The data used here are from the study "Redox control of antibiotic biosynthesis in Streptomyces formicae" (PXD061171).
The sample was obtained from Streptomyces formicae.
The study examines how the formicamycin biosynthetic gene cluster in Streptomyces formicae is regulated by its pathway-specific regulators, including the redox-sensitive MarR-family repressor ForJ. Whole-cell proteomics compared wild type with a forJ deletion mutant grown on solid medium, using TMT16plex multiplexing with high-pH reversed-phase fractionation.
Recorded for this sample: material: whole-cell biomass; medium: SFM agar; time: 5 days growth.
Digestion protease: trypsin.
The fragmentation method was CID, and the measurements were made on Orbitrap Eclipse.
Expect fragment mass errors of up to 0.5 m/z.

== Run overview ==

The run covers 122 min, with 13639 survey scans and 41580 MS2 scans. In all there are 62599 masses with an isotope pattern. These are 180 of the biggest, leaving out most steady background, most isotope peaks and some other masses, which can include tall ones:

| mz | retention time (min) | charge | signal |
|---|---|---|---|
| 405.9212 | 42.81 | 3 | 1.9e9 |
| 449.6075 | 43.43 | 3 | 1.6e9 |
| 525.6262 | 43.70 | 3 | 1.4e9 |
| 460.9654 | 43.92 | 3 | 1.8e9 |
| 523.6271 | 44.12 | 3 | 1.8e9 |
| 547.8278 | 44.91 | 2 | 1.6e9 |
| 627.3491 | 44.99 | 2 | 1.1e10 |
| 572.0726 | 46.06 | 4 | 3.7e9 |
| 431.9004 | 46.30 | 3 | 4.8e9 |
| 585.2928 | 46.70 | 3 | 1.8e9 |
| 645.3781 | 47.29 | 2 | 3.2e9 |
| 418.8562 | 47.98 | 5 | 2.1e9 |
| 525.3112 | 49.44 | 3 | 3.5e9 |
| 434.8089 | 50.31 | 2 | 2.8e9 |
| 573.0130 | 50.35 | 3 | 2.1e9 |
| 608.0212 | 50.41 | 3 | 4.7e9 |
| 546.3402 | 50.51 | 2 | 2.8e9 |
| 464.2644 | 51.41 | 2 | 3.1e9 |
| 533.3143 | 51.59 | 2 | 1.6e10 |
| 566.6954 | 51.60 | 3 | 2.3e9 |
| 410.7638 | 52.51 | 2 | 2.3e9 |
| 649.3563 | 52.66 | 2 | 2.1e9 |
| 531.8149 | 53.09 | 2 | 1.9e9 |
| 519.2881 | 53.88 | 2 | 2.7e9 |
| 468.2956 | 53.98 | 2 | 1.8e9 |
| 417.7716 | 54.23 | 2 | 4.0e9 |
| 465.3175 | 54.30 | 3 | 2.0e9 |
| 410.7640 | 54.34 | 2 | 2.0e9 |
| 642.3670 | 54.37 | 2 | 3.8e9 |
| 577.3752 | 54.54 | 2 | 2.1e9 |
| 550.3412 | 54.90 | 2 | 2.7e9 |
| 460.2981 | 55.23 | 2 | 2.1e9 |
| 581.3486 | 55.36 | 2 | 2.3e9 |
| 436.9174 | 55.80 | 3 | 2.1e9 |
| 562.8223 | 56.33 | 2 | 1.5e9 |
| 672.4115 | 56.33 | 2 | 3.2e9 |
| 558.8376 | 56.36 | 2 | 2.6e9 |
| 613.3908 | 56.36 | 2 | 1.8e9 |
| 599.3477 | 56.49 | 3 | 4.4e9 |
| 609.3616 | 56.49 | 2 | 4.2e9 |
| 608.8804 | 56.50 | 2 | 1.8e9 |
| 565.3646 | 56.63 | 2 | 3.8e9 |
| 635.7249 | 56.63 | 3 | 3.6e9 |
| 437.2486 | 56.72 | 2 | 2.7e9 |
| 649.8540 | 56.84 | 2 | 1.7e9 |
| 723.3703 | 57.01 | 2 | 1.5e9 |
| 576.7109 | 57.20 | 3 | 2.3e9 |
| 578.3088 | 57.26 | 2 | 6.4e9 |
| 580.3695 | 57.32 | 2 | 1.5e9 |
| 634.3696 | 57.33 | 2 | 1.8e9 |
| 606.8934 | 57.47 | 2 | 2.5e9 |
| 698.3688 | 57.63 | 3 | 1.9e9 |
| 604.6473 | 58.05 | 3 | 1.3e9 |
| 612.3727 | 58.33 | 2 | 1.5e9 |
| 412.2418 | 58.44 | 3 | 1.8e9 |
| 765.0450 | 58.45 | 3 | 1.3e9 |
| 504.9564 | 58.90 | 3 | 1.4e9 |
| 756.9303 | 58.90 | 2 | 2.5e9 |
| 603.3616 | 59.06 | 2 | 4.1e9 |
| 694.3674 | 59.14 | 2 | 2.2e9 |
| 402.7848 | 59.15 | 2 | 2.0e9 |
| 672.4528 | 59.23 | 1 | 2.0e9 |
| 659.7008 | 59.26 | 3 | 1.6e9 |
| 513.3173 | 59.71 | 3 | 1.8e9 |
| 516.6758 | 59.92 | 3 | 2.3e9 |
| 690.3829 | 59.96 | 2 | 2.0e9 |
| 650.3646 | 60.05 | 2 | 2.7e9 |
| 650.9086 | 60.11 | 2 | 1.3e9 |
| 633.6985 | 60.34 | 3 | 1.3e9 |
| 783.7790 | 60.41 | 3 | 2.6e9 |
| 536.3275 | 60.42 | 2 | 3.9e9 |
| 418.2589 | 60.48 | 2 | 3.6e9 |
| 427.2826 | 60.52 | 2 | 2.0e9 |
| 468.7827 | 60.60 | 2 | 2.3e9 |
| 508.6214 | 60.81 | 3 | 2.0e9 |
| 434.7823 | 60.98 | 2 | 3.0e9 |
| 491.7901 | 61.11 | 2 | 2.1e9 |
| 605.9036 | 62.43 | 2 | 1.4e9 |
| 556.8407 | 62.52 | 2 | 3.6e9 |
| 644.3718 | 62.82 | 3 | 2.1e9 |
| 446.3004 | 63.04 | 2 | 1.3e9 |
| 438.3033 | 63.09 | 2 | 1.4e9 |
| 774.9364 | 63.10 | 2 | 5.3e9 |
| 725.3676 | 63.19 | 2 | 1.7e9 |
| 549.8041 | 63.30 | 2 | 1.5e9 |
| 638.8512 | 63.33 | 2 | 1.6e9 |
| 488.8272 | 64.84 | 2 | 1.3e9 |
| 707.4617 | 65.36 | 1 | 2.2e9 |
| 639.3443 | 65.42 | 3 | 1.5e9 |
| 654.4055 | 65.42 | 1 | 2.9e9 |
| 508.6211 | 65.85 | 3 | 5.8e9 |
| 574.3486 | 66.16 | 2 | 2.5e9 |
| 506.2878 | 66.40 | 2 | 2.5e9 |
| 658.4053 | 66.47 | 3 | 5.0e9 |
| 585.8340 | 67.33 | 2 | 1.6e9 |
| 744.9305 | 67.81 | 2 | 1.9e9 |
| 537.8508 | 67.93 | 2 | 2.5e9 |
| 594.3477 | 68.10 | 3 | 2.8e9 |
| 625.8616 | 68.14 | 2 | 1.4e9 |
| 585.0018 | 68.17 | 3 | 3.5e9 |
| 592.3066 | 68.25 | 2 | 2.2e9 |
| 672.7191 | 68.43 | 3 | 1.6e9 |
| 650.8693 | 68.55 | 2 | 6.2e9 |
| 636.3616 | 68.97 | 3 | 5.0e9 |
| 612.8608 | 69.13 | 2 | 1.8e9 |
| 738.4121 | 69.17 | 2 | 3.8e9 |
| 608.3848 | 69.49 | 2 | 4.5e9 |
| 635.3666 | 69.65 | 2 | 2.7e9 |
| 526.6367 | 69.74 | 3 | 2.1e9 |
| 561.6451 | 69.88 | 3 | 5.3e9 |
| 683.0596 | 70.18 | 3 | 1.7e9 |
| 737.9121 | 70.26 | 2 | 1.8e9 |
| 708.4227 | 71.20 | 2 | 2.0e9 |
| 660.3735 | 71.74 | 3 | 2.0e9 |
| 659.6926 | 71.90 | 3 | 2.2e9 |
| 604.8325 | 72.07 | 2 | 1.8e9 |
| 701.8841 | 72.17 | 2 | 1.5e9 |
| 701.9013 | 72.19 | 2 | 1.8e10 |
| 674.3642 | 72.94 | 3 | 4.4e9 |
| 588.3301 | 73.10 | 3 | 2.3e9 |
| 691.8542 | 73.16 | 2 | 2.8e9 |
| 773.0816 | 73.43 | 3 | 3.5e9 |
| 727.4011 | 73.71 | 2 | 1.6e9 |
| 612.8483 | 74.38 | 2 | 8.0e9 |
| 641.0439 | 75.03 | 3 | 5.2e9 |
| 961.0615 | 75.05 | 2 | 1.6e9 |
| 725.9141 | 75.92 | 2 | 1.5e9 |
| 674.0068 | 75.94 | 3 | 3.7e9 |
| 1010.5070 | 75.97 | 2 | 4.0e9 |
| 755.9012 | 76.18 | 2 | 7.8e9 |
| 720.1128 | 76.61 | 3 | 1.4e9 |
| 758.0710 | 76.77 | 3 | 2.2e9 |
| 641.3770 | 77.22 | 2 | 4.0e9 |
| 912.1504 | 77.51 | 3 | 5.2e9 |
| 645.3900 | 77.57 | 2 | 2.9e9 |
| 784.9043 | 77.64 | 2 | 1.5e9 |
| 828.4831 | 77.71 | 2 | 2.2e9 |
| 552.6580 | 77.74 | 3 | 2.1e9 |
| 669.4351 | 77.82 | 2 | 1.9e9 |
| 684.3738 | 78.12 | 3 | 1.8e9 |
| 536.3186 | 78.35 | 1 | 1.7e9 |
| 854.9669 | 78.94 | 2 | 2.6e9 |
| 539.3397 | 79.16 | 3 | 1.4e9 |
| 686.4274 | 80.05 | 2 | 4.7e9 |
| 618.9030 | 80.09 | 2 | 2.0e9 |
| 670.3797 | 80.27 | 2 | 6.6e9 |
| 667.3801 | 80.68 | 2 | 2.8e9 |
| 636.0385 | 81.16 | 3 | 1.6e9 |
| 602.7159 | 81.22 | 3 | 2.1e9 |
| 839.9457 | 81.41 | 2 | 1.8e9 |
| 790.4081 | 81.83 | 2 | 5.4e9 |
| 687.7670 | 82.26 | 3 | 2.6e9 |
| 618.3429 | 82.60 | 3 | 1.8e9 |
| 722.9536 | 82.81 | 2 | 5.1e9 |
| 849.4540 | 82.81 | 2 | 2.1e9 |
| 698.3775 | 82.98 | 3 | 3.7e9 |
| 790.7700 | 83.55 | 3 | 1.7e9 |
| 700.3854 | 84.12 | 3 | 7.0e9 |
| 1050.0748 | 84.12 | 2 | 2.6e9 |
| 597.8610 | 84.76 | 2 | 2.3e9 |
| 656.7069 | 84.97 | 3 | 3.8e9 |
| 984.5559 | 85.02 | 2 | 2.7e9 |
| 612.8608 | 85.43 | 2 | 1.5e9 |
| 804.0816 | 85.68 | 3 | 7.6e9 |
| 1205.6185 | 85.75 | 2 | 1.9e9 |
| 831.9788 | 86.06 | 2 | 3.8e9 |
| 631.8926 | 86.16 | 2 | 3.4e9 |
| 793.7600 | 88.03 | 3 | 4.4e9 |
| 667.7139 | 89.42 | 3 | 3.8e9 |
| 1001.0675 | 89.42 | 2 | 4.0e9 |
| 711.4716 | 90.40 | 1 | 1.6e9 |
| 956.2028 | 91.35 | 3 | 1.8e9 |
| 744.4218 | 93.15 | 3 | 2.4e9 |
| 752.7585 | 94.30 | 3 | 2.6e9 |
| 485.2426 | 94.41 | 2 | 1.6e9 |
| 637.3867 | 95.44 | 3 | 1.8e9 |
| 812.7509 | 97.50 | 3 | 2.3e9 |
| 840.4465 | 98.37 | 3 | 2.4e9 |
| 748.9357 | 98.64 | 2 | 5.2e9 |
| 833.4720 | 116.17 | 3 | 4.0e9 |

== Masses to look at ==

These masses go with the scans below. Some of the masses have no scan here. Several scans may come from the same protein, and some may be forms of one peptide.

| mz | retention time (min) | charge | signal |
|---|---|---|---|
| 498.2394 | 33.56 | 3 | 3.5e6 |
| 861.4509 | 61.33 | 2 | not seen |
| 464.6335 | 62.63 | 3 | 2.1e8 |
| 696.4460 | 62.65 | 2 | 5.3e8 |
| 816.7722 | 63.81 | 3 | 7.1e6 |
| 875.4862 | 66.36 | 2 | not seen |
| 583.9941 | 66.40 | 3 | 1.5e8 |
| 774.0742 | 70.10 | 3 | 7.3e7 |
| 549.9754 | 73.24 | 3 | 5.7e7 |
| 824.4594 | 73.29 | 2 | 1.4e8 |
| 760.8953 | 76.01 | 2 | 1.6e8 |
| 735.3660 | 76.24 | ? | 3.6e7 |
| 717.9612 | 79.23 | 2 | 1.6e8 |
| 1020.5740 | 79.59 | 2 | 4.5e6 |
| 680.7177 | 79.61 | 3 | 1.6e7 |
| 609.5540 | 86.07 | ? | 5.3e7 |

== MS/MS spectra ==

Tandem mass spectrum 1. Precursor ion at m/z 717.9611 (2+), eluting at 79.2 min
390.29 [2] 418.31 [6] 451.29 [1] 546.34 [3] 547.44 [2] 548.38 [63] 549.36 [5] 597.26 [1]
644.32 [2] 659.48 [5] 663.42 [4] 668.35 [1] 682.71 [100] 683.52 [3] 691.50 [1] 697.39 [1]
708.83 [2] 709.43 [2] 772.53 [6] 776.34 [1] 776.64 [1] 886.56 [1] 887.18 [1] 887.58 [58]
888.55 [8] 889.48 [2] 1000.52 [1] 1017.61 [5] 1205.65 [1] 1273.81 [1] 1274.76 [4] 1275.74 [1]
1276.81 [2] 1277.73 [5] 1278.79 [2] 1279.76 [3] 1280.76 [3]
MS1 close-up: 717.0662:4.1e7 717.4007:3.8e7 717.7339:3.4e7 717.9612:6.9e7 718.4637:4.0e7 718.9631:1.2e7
Ion assignments: 451.29 y1+, 548.38 y2+, 663.42 y3+, 1017.61 y6+, 418.31 b1+, 546.34 b2+, 659.48 b3+, 772.53 b4+, 887.58 b5+, 390.29 a1+, 549.36 y2+ iso1, 888.55 b5+ iso1
First choice: [+304.2071]-IQLLDPK[+304.2071]
Confidence: 0.99
Could also be: nothing close
From: Pyrrolo-quinoline quinone repeat domain-containing protein (KY5_3345c, A0A291QA52)

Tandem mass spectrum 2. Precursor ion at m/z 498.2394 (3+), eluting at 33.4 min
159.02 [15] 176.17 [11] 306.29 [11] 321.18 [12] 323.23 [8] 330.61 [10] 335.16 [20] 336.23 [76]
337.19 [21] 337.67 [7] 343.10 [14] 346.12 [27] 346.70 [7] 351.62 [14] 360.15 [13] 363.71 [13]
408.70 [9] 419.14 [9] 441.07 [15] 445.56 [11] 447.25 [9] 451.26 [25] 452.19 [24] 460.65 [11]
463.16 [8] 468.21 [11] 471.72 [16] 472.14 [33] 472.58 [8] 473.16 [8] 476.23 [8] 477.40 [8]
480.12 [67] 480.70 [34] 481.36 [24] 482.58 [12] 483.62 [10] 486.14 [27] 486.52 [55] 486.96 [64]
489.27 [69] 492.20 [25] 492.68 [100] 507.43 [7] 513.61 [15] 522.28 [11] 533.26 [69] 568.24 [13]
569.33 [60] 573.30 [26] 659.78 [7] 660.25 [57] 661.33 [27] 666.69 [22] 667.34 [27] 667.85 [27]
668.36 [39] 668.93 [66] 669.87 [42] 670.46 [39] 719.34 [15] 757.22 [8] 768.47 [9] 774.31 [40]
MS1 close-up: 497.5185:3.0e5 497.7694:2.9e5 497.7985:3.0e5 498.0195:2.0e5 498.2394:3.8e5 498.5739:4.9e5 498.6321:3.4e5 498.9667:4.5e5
Ion assignments: 335.16 y2+, 472.14 y3+, 573.30 y4+, 660.25 y5+, 330.61 y5++, 774.31 y6+, 480.70 y7++, 419.14 b1+, 533.26 b2+, 719.34 b3+, 460.65 b5++, 659.78 b8++, 757.22 y6-NH3+, 159.02 immonium W, 661.33 y5+ iso1
First choice: [+304.2071]-NNWNSTHC[+57.0215]R
Confidence: 0.99
Could also be: nothing close
From: Alpha-galactosidase (KY5_0888, A0A291Q335)

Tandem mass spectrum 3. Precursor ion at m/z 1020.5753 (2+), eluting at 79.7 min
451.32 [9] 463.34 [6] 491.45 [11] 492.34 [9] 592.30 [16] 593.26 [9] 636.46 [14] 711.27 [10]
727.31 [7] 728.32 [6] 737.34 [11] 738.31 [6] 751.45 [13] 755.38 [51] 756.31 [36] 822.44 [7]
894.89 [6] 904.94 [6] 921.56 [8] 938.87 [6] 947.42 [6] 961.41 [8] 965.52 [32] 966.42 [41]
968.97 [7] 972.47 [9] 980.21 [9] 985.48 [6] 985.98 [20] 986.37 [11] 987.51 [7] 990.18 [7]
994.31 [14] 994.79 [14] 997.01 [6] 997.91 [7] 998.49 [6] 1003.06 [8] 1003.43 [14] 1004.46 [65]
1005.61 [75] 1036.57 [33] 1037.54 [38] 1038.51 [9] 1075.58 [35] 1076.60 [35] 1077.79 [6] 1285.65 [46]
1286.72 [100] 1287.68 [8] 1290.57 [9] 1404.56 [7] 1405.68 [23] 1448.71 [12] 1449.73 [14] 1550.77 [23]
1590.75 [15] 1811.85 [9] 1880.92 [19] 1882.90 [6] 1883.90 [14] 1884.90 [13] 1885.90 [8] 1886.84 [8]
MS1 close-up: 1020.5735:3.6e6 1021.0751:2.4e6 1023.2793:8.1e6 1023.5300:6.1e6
Ion assignments: 451.32 y1+, 636.46 y3+, 751.45 y4+, 1004.46 y7+, 1075.58 y8+, 1285.65 y10+, 1448.71 y11+, 491.45 b1+, 592.30 b2+, 755.38 b3+, 965.52 b5+, 1036.57 b6+, 737.34 b3-H2O+, 947.42 b5-H2O+, 463.34 a1+, 727.31 a3+, 1449.73 y11+ iso1
First choice: [+304.2071]-WTYPIAPGVDNAK[+304.2071]
Confidence: 0.99
Could also be: nothing close
From: Pyrrolo-quinoline quinone repeat domain-containing protein (KY5_3345c, A0A291QA52)

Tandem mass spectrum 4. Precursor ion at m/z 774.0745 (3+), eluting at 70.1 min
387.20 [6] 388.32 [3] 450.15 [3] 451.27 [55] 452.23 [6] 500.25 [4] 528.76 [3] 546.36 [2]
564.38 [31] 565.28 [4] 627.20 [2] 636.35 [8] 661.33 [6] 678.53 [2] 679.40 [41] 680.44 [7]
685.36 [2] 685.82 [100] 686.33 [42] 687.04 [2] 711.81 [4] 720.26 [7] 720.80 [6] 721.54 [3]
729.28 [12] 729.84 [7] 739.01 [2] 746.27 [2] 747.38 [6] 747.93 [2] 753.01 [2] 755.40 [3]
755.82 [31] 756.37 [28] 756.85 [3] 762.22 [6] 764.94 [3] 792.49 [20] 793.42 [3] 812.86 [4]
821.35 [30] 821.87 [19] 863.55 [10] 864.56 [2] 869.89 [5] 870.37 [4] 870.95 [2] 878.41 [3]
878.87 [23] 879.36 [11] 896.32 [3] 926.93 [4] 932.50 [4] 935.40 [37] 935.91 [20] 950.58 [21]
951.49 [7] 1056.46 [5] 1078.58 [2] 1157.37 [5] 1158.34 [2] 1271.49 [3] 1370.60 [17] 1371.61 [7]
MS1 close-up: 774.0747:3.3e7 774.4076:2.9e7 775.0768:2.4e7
Ion assignments: 451.27 y1+, 564.38 y2+, 679.40 y3+, 792.49 y4+, 863.55 y5+, 950.58 y6+, 896.32 b5+, 1056.46 b6+, 1271.49 b8+, 636.35 b8++, 1370.60 b9+, 685.82 b9++, 729.28 b10++, 764.94 b11++, 821.35 b12++, 878.87 b13++, 935.40 b14++, 546.36 y2-H2O+, 878.41 b5-H2O+, 755.82 b11-H2O++, 869.89 b13-H2O++, 452.23 y1+ iso1, 565.28 y2+ iso1, 680.44 y3+ iso1, 793.42 y4+ iso1, 864.56 y5+ iso1, 951.49 y6+ iso1, 1371.61 b9+ iso1
First choice: [+304.2071]-GDYQQC[+57.0215]TNVSALDLK[+304.2071]
Confidence: 0.99
Could also be: nothing close
From: Pyrrolo-quinoline quinone repeat domain-containing protein (KY5_3345c, A0A291QA52)

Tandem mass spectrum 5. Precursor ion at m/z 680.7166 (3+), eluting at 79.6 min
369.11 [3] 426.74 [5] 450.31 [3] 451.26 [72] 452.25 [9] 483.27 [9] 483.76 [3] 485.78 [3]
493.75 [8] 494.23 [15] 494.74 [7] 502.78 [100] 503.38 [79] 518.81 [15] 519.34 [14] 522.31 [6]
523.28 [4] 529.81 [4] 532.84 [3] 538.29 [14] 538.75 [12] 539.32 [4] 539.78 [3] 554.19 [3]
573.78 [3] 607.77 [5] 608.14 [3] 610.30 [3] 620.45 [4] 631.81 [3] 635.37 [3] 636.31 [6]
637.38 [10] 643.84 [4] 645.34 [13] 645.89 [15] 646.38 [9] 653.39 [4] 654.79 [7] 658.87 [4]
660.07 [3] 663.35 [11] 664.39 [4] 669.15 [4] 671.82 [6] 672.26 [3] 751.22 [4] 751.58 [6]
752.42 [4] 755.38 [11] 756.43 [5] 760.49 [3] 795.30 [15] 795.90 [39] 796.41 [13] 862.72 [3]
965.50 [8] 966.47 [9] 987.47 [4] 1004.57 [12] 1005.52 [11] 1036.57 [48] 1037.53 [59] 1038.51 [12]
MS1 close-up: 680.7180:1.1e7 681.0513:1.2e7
Same neutral mass as scan 3, in a different charge state and at about the same time. Shared peaks include that scan's b3+, b5+, b6+, y1+ and y7+.
Ion assignments: 451.26 y1+, 522.31 y2+, 1004.57 y7+, 502.78 y7++, 538.29 y8++, 755.38 b3+, 965.50 b5+, 483.27 b5++, 1036.57 b6+, 518.81 b6++, 645.34 b9++, 795.90 b12++, 452.25 y1+ iso1, 756.43 b3+ iso1
First choice: [+304.2071]-WTYPIAPGVDNAK[+304.2071]
Confidence: 0.99
Could also be: nothing close
From: Pyrrolo-quinoline quinone repeat domain-containing protein (KY5_3345c, A0A291QA52)

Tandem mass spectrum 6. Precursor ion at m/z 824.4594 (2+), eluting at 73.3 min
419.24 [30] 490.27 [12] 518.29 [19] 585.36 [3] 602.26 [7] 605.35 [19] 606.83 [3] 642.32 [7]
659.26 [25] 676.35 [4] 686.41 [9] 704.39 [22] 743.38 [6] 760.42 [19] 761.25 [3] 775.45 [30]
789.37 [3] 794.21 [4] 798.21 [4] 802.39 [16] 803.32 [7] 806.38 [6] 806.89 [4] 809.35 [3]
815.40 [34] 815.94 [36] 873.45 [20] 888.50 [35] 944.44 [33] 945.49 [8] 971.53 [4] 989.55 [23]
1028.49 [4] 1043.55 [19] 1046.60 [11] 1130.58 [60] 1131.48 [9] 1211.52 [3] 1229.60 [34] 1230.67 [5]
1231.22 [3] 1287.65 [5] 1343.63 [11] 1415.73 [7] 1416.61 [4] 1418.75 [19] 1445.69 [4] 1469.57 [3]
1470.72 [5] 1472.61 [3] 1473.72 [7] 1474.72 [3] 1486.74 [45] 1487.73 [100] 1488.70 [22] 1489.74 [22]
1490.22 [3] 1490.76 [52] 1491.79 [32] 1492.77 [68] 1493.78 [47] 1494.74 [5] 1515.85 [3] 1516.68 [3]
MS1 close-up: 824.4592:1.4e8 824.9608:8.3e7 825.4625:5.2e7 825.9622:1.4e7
Ion assignments: 602.26 y5+, 659.26 y6+, 760.42 y7+, 873.45 y8+, 944.44 y9+, 1043.55 y10+, 1130.58 y11+, 1229.60 y12+, 419.24 b1+, 518.29 b2+, 605.35 b3+, 704.39 b4+, 775.45 b5+, 888.50 b6+, 989.55 b7+, 1046.60 b8+, 1230.67 b10+, 1287.65 b11+, 1473.72 b12+, 642.32 y6-NH3+, 743.38 y7-NH3+, 686.41 b4-H2O+, 971.53 b7-H2O+, 1028.49 b8-H2O+, 490.27 a2+, 676.35 a4+, 1445.69 a12+, 815.40 p-H2O++, 761.25 y7+ iso1, 945.49 y9+ iso1, 1131.48 y11+ iso1, 1474.72 b12+ iso1
First choice: [+304.2071]-NVSVALTGPSGWR
Confidence: 0.99
Could also be: nothing close
From: Alpha-galactosidase (KY5_0888, A0A291Q335)

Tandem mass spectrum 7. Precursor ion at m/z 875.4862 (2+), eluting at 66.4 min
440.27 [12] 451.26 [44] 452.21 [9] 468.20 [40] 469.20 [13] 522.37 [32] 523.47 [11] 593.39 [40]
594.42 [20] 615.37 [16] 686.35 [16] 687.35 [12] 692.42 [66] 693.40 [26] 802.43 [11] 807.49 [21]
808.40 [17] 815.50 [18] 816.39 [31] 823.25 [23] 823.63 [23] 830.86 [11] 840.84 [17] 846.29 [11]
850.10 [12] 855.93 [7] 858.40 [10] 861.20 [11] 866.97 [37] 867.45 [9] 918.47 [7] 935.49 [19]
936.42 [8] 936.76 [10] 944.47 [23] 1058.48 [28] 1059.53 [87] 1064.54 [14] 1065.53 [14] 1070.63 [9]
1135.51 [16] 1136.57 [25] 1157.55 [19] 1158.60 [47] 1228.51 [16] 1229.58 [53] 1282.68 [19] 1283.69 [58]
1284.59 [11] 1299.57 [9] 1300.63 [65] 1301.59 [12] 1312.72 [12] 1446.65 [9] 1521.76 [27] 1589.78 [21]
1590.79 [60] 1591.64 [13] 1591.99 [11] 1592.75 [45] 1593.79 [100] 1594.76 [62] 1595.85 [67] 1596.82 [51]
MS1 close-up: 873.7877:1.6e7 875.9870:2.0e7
Ion assignments: 451.26 y1+, 522.37 y2+, 593.39 y3+, 692.42 y4+, 807.49 y5+, 935.49 y6+, 1064.54 y7+, 1135.51 y8+, 1282.68 y9+, 468.20 b1+, 615.37 b2+, 686.35 b3+, 815.50 b4+, 1058.48 b6+, 1157.55 b7+, 1228.51 b8+, 1299.57 b9+, 918.47 y6-NH3+, 440.27 a1+, 452.21 y1+ iso1, 469.20 b1+ iso1, 523.47 y2+ iso1, 594.42 y3+ iso1, 693.40 y4+ iso1, 936.42 y6+ iso1
First choice: [+304.2071]-YFAEQDVAAK[+304.2071]
Confidence: 0.99
Could also be: nothing close
From: Putative integral membrane ATPase (KY5_3620, A0A291QAQ9)

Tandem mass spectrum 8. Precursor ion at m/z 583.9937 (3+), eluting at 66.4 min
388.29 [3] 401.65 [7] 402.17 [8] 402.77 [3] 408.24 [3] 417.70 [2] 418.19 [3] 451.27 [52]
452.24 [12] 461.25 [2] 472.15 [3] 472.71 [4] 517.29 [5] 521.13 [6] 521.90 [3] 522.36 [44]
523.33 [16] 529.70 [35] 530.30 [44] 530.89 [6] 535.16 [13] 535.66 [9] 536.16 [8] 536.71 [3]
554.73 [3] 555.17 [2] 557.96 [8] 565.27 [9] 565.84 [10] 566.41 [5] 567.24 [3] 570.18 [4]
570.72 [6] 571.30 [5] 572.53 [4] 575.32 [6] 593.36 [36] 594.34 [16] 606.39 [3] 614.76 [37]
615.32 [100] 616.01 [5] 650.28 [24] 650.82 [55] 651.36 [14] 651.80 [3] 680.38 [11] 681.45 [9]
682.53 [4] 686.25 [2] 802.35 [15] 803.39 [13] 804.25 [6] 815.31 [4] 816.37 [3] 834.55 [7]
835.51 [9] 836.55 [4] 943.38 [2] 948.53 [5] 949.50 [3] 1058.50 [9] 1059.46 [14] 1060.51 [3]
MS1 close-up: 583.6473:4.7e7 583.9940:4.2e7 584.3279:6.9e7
Same neutral mass as scan 7, at another charge and at about the same time. Recurring here: that scan's b2+, b4+, b6+, y1+, y2+ and y3+.
Ion assignments: 451.27 y1+, 522.36 y2+, 593.36 y3+, 615.32 b2+, 815.31 b4+, 943.38 b5+, 1058.50 b6+, 529.70 b6++, 614.76 b8++, 650.82 b9++, 575.32 y3-H2O+, 452.24 y1+ iso1, 523.33 y2+ iso1, 594.34 y3+ iso1
First choice: [+304.2071]-YFAEQDVAAK[+304.2071]
Confidence: 0.99
Could also be: nothing close
From: Putative integral membrane ATPase (KY5_3620, A0A291QAQ9)

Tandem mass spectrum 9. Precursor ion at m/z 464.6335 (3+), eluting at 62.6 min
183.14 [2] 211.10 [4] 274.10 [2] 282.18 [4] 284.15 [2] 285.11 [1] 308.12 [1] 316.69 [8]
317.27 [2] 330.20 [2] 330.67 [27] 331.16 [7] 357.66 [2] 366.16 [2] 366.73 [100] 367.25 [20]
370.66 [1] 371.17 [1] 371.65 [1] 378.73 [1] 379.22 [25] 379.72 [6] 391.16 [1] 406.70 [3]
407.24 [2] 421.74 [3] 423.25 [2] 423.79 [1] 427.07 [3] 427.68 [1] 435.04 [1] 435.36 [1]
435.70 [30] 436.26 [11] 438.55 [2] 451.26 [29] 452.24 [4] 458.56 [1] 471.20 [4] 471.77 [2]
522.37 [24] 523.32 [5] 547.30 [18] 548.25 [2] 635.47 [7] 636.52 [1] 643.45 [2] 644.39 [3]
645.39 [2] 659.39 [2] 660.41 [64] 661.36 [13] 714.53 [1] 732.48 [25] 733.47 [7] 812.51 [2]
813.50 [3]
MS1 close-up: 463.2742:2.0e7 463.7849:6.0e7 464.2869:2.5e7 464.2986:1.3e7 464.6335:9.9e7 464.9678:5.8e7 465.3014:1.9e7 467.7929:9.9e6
Ion assignments: 451.26 y1+, 522.37 y2+, 635.47 y3+, 732.48 y4+, 366.73 y4++, 547.30 b2+, 660.41 b3+, 330.67 b3++, 379.22 b4++, 435.70 b5++, 452.24 y1+ iso1, 523.32 y2+ iso1, 548.25 b2+ iso1, 636.52 y3+ iso1, 661.36 b3+ iso1, 733.47 y4+ iso1
First choice: [+304.2071]-QNLPLAK[+304.2071]
Confidence: 0.99
Could also be: nothing close
From: Alpha-galactosidase (KY5_0888, A0A291Q335)

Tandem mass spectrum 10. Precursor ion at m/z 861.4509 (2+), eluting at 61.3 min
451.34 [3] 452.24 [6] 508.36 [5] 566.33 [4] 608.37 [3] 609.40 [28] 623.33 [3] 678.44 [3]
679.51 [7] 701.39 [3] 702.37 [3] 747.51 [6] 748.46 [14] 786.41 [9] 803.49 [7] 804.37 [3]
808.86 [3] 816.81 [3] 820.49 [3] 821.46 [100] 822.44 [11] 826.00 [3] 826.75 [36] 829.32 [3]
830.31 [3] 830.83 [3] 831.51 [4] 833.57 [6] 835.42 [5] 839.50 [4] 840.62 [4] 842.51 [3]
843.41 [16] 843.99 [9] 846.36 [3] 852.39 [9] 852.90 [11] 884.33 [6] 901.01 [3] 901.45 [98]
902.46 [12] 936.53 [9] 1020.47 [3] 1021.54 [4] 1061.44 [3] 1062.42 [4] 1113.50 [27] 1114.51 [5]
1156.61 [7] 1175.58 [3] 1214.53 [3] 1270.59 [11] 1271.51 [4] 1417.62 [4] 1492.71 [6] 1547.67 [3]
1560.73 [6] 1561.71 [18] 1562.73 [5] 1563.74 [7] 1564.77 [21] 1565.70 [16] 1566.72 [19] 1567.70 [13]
Ion assignments: 451.34 y1+, 508.36 y2+, 609.40 y3+, 821.46 y5+, 936.53 y6+, 1156.61 y8+, 1270.59 y9+, 452.24 b1+, 566.33 b2+, 623.33 b3+, 786.41 b4+, 901.45 b5+, 1113.50 b7+, 1214.53 b8+, 803.49 y5-H2O+, 884.33 b5-NH3+, 852.39 p-H2O++, 822.44 y5+ iso1, 902.46 b5+ iso1, 1114.51 b7+ iso1
First choice: [+304.2071]-FNGYDPDTGK[+304.2071]
Confidence: 0.99
Could also be: nothing close
From: Pyrrolo-quinoline quinone repeat domain-containing protein (KY5_3345c, A0A291QA52)

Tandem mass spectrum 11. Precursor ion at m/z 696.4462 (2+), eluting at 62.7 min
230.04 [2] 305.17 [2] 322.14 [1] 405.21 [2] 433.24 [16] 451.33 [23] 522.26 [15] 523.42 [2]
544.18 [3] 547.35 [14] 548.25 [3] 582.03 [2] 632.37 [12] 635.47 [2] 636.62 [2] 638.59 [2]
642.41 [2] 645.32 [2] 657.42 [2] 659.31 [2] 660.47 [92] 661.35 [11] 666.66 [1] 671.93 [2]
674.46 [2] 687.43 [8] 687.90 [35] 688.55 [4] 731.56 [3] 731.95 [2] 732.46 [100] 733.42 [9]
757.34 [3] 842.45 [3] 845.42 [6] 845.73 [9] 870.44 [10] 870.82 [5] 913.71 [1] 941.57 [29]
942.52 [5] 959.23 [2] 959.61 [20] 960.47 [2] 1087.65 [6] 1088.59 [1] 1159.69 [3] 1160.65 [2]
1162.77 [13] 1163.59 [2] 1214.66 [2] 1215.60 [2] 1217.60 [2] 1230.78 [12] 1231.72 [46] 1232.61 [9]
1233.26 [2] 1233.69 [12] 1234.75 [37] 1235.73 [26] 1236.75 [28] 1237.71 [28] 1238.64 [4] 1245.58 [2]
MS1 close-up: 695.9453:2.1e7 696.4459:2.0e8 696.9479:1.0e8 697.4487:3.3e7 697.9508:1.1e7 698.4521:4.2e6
Same neutral mass as scan 9, at another charge and at about the same time. Shared peaks include that scan's b2+, b3+, y1+, y2+, y3+ and y4+.
Ion assignments: 451.33 y1+, 522.26 y2+, 635.47 y3+, 732.46 y4+, 845.73 y5+, 959.61 y6+, 433.24 b1+, 547.35 b2+, 660.47 b3+, 757.34 b4+, 870.44 b5+, 941.57 b6+, 642.41 b3-H2O+, 405.21 a1+, 632.37 a3+, 842.45 a5+, 687.90 p-H2O++, 523.42 y2+ iso1, 548.25 b2+ iso1, 661.35 b3+ iso1, 733.42 y4+ iso1, 960.47 y6+ iso1
First choice: [+304.2071]-QNLPLAK[+304.2071]
Confidence: 0.99
Could also be: nothing close
From: Alpha-galactosidase (KY5_0888, A0A291Q335)

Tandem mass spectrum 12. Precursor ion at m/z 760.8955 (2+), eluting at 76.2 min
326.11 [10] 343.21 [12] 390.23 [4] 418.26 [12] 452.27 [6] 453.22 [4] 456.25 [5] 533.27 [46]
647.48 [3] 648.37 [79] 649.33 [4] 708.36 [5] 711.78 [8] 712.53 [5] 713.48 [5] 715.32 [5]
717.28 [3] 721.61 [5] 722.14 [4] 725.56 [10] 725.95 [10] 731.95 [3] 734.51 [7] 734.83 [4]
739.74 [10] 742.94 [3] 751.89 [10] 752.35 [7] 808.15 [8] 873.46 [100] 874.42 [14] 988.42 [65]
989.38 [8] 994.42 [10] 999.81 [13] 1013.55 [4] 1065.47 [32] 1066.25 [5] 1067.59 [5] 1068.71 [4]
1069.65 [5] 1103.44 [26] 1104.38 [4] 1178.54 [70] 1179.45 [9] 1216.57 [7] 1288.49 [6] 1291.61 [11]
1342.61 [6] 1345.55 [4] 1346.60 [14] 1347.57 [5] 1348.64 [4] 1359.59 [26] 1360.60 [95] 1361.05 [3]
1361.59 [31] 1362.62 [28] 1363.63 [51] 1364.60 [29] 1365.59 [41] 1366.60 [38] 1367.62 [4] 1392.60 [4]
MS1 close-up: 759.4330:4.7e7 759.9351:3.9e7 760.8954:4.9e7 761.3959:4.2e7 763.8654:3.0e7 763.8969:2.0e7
Ion assignments: 343.21 y3+, 456.25 y4+, 713.48 y6+, 873.46 y7+, 988.42 y8+, 1103.44 y9+, 418.26 b1+, 533.27 b2+, 648.37 b3+, 994.42 b5+, 1065.47 b6+, 1178.54 b7+, 1346.60 b9+, 326.11 y3-NH3+, 390.23 a1+, 751.89 p-H2O++, 649.33 b3+ iso1, 874.42 y7+ iso1, 989.38 y8+ iso1, 1104.38 y9+ iso1, 1179.45 b7+ iso1, 1347.57 b9+ iso1
First choice: [+304.2071]-LDDC[+57.0215]WALPAR
Confidence: 0.99
Could also be: nothing close
From: Alpha-galactosidase (KY5_0888, A0A291Q335)

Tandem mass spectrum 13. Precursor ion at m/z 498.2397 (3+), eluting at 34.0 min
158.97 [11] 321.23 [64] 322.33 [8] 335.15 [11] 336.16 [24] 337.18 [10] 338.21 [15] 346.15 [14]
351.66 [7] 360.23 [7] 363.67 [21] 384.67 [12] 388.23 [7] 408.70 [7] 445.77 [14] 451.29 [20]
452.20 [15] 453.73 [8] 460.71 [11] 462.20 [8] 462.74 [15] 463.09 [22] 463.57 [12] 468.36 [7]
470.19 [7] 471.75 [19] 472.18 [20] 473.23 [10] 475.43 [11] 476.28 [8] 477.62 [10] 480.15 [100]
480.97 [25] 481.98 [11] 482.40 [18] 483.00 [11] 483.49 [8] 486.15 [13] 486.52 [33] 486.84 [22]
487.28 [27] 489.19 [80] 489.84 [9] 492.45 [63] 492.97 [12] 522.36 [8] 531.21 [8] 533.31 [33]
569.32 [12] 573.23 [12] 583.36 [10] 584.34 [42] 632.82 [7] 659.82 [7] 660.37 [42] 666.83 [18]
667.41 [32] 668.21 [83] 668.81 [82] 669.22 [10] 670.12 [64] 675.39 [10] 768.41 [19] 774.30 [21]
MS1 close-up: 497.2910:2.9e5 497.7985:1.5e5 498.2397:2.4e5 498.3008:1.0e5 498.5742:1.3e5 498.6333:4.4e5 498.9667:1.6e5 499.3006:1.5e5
Same precursor as scan 2. Recurring here: that scan's b2+, b5++, b8++, y2+, y3+, y4+ and y6+.
Ion assignments: 335.15 y2+, 472.18 y3+, 573.23 y4+, 774.30 y6+, 533.31 b2+, 360.23 b3++, 460.71 b5++, 659.82 b8++, 492.45 p-H2O+++, 158.97 immonium W
First choice: [+304.2071]-NNWNSTHC[+57.0215]R
Confidence: 0.99
Could also be: nothing close
From: Alpha-galactosidase (KY5_0888, A0A291Q335)

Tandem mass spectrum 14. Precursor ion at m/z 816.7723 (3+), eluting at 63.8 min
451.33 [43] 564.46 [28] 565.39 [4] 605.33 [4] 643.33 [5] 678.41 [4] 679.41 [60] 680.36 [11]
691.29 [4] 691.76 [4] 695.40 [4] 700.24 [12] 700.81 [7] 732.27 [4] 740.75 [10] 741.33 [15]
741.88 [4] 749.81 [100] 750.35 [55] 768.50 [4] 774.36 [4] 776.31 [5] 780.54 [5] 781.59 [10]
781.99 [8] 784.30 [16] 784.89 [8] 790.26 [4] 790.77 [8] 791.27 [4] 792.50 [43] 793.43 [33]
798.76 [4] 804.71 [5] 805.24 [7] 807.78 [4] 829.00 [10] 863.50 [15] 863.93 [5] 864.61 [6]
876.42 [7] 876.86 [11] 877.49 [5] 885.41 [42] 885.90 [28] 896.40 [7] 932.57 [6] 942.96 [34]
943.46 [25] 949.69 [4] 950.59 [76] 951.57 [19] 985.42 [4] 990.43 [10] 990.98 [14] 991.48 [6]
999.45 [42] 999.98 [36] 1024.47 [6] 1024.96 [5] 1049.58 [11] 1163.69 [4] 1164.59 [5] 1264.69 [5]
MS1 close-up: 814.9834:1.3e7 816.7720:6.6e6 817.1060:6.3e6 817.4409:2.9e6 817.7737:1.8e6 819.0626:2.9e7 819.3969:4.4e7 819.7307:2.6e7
Against scan 4, this peptide measures about 128.09 Da heavier. The peaks in common include scan 4's y1+, y2+, y3+, y4+, y5+ and y6+. Shifted by that mass, divided by the ion's charge: scan 4's b5+ to 1024.47 (b6+ here), b8++ to 700.24 (b9++ here), b9++ to 749.81 (b10++ here), b11++ to 829.00 (b12++ here), b12++ to 885.41 (b13++ here).
Ion assignments: 451.33 y1+, 564.46 y2+, 679.41 y3+, 792.50 y4+, 863.50 y5+, 950.59 y6+, 1049.58 y7+, 1163.69 y8+, 1264.69 y9+, 605.33 b3+, 768.50 b4+, 896.40 b5+, 1024.47 b6+, 643.33 b8++, 700.24 b9++, 749.81 b10++, 829.00 b12++, 885.41 b13++, 942.96 b14++, 999.45 b15++, 932.57 y6-H2O+, 740.75 b10-H2O++, 784.30 b11-H2O++, 990.43 b15-H2O++, 565.39 y2+ iso1, 680.36 y3+ iso1, 951.57 y6+ iso1
First choice: K[+304.2071]GDYQQC[+57.0215]TNVSALDLK[+304.2071]
Confidence: 0.90
Could also be: [+304.2071]-KGDYQQC[+57.0215]TNVSALDLK[+304.2071] (prob. 0.10)
The peaks do not settle the modification site.
From: Pyrrolo-quinoline quinone repeat domain-containing protein (KY5_3345c, A0A291QA52)

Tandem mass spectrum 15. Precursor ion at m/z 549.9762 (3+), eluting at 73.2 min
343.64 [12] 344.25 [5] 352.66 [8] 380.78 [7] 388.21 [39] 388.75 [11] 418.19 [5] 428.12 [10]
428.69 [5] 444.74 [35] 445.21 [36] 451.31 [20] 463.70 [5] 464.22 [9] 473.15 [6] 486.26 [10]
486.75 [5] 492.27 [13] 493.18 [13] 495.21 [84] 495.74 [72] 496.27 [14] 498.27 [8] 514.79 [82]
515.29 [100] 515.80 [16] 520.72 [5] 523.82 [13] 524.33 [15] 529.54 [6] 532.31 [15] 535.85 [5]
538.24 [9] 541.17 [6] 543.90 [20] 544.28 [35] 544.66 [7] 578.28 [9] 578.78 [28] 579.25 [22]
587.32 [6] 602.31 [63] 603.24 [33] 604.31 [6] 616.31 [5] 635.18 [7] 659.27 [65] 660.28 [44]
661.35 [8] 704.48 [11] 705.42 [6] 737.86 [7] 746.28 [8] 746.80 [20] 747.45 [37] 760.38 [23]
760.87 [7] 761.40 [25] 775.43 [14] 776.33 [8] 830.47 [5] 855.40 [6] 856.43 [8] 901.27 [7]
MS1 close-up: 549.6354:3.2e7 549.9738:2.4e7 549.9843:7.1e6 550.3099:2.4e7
The same neutral mass as scan 6, at another charge and at about the same time. The peaks in common include scan 6's b4+, b5+, y5+, y6+ and y7+.
Ion assignments: 418.19 y3+, 602.31 y5+, 659.27 y6+, 760.38 y7+, 380.78 y7++, 704.48 b4+, 775.43 b5+, 445.21 b6++, 495.21 b7++, 523.82 b8++, 587.32 b3-H2O+, 514.79 b8-H2O++, 544.28 p-H2O+++, 603.24 y5+ iso1, 705.42 b4+ iso1, 776.33 b5+ iso1
First choice: [+304.2071]-NVSVALTGPSGWR
Confidence: 0.98
Could also be: nothing close
From: Alpha-galactosidase (KY5_0888, A0A291Q335)

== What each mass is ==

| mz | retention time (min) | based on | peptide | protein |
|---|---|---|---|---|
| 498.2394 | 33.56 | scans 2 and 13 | [+304.2071]-NNWNSTHC[+57.0215]R | Alpha-galactosidase (A0A291Q335) |
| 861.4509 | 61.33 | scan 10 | [+304.2071]-FNGYDPDTGK[+304.2071] | Pyrrolo-quinoline quinone repeat domain-containing protein (A0A291QA52) |
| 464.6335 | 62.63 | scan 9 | [+304.2071]-QNLPLAK[+304.2071] | Alpha-galactosidase (A0A291Q335) |
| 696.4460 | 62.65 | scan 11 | [+304.2071]-QNLPLAK[+304.2071] | Alpha-galactosidase (A0A291Q335) |
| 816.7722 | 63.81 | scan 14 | K[+304.2071]GDYQQC[+57.0215]TNVSALDLK[+304.2071] (site uncertain) | Pyrrolo-quinoline quinone repeat domain-containing protein (A0A291QA52) |
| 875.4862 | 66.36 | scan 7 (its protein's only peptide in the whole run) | [+304.2071]-YFAEQDVAAK[+304.2071] | Putative integral membrane ATPase (A0A291QAQ9) (rests on one peptide) |
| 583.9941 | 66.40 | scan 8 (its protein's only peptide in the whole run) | [+304.2071]-YFAEQDVAAK[+304.2071] | Putative integral membrane ATPase (A0A291QAQ9) (rests on one peptide) |
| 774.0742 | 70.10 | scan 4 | [+304.2071]-GDYQQC[+57.0215]TNVSALDLK[+304.2071] | Pyrrolo-quinoline quinone repeat domain-containing protein (A0A291QA52) |
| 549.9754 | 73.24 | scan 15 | [+304.2071]-NVSVALTGPSGWR | Alpha-galactosidase (A0A291Q335) |
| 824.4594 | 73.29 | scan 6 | [+304.2071]-NVSVALTGPSGWR | Alpha-galactosidase (A0A291Q335) |
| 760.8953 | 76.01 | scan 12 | [+304.2071]-LDDC[+57.0215]WALPAR | Alpha-galactosidase (A0A291Q335) |
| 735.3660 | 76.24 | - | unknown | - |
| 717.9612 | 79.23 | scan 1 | [+304.2071]-IQLLDPK[+304.2071] | Pyrrolo-quinoline quinone repeat domain-containing protein (A0A291QA52) |
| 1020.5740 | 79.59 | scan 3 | [+304.2071]-WTYPIAPGVDNAK[+304.2071] | Pyrrolo-quinoline quinone repeat domain-containing protein (A0A291QA52) |
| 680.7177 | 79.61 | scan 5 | [+304.2071]-WTYPIAPGVDNAK[+304.2071] | Pyrrolo-quinoline quinone repeat domain-containing protein (A0A291QA52) |
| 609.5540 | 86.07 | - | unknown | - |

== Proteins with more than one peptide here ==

- Scans 1, 3, 4, 5, 10 and 14: 5 peptides of Pyrrolo-quinoline quinone repeat domain-containing protein (KY5_3345c, A0A291QA52). These scans cover residues 264-273, 309-324, 408-414 and 420-432 of its 633 residues.
- Scans 2, 6, 9, 11, 12, 13 and 15: 4 peptides of Alpha-galactosidase (KY5_0888, A0A291Q335). These scans cover residues 74-82, 112-121, 266-272 and 471-483 of its 694 residues.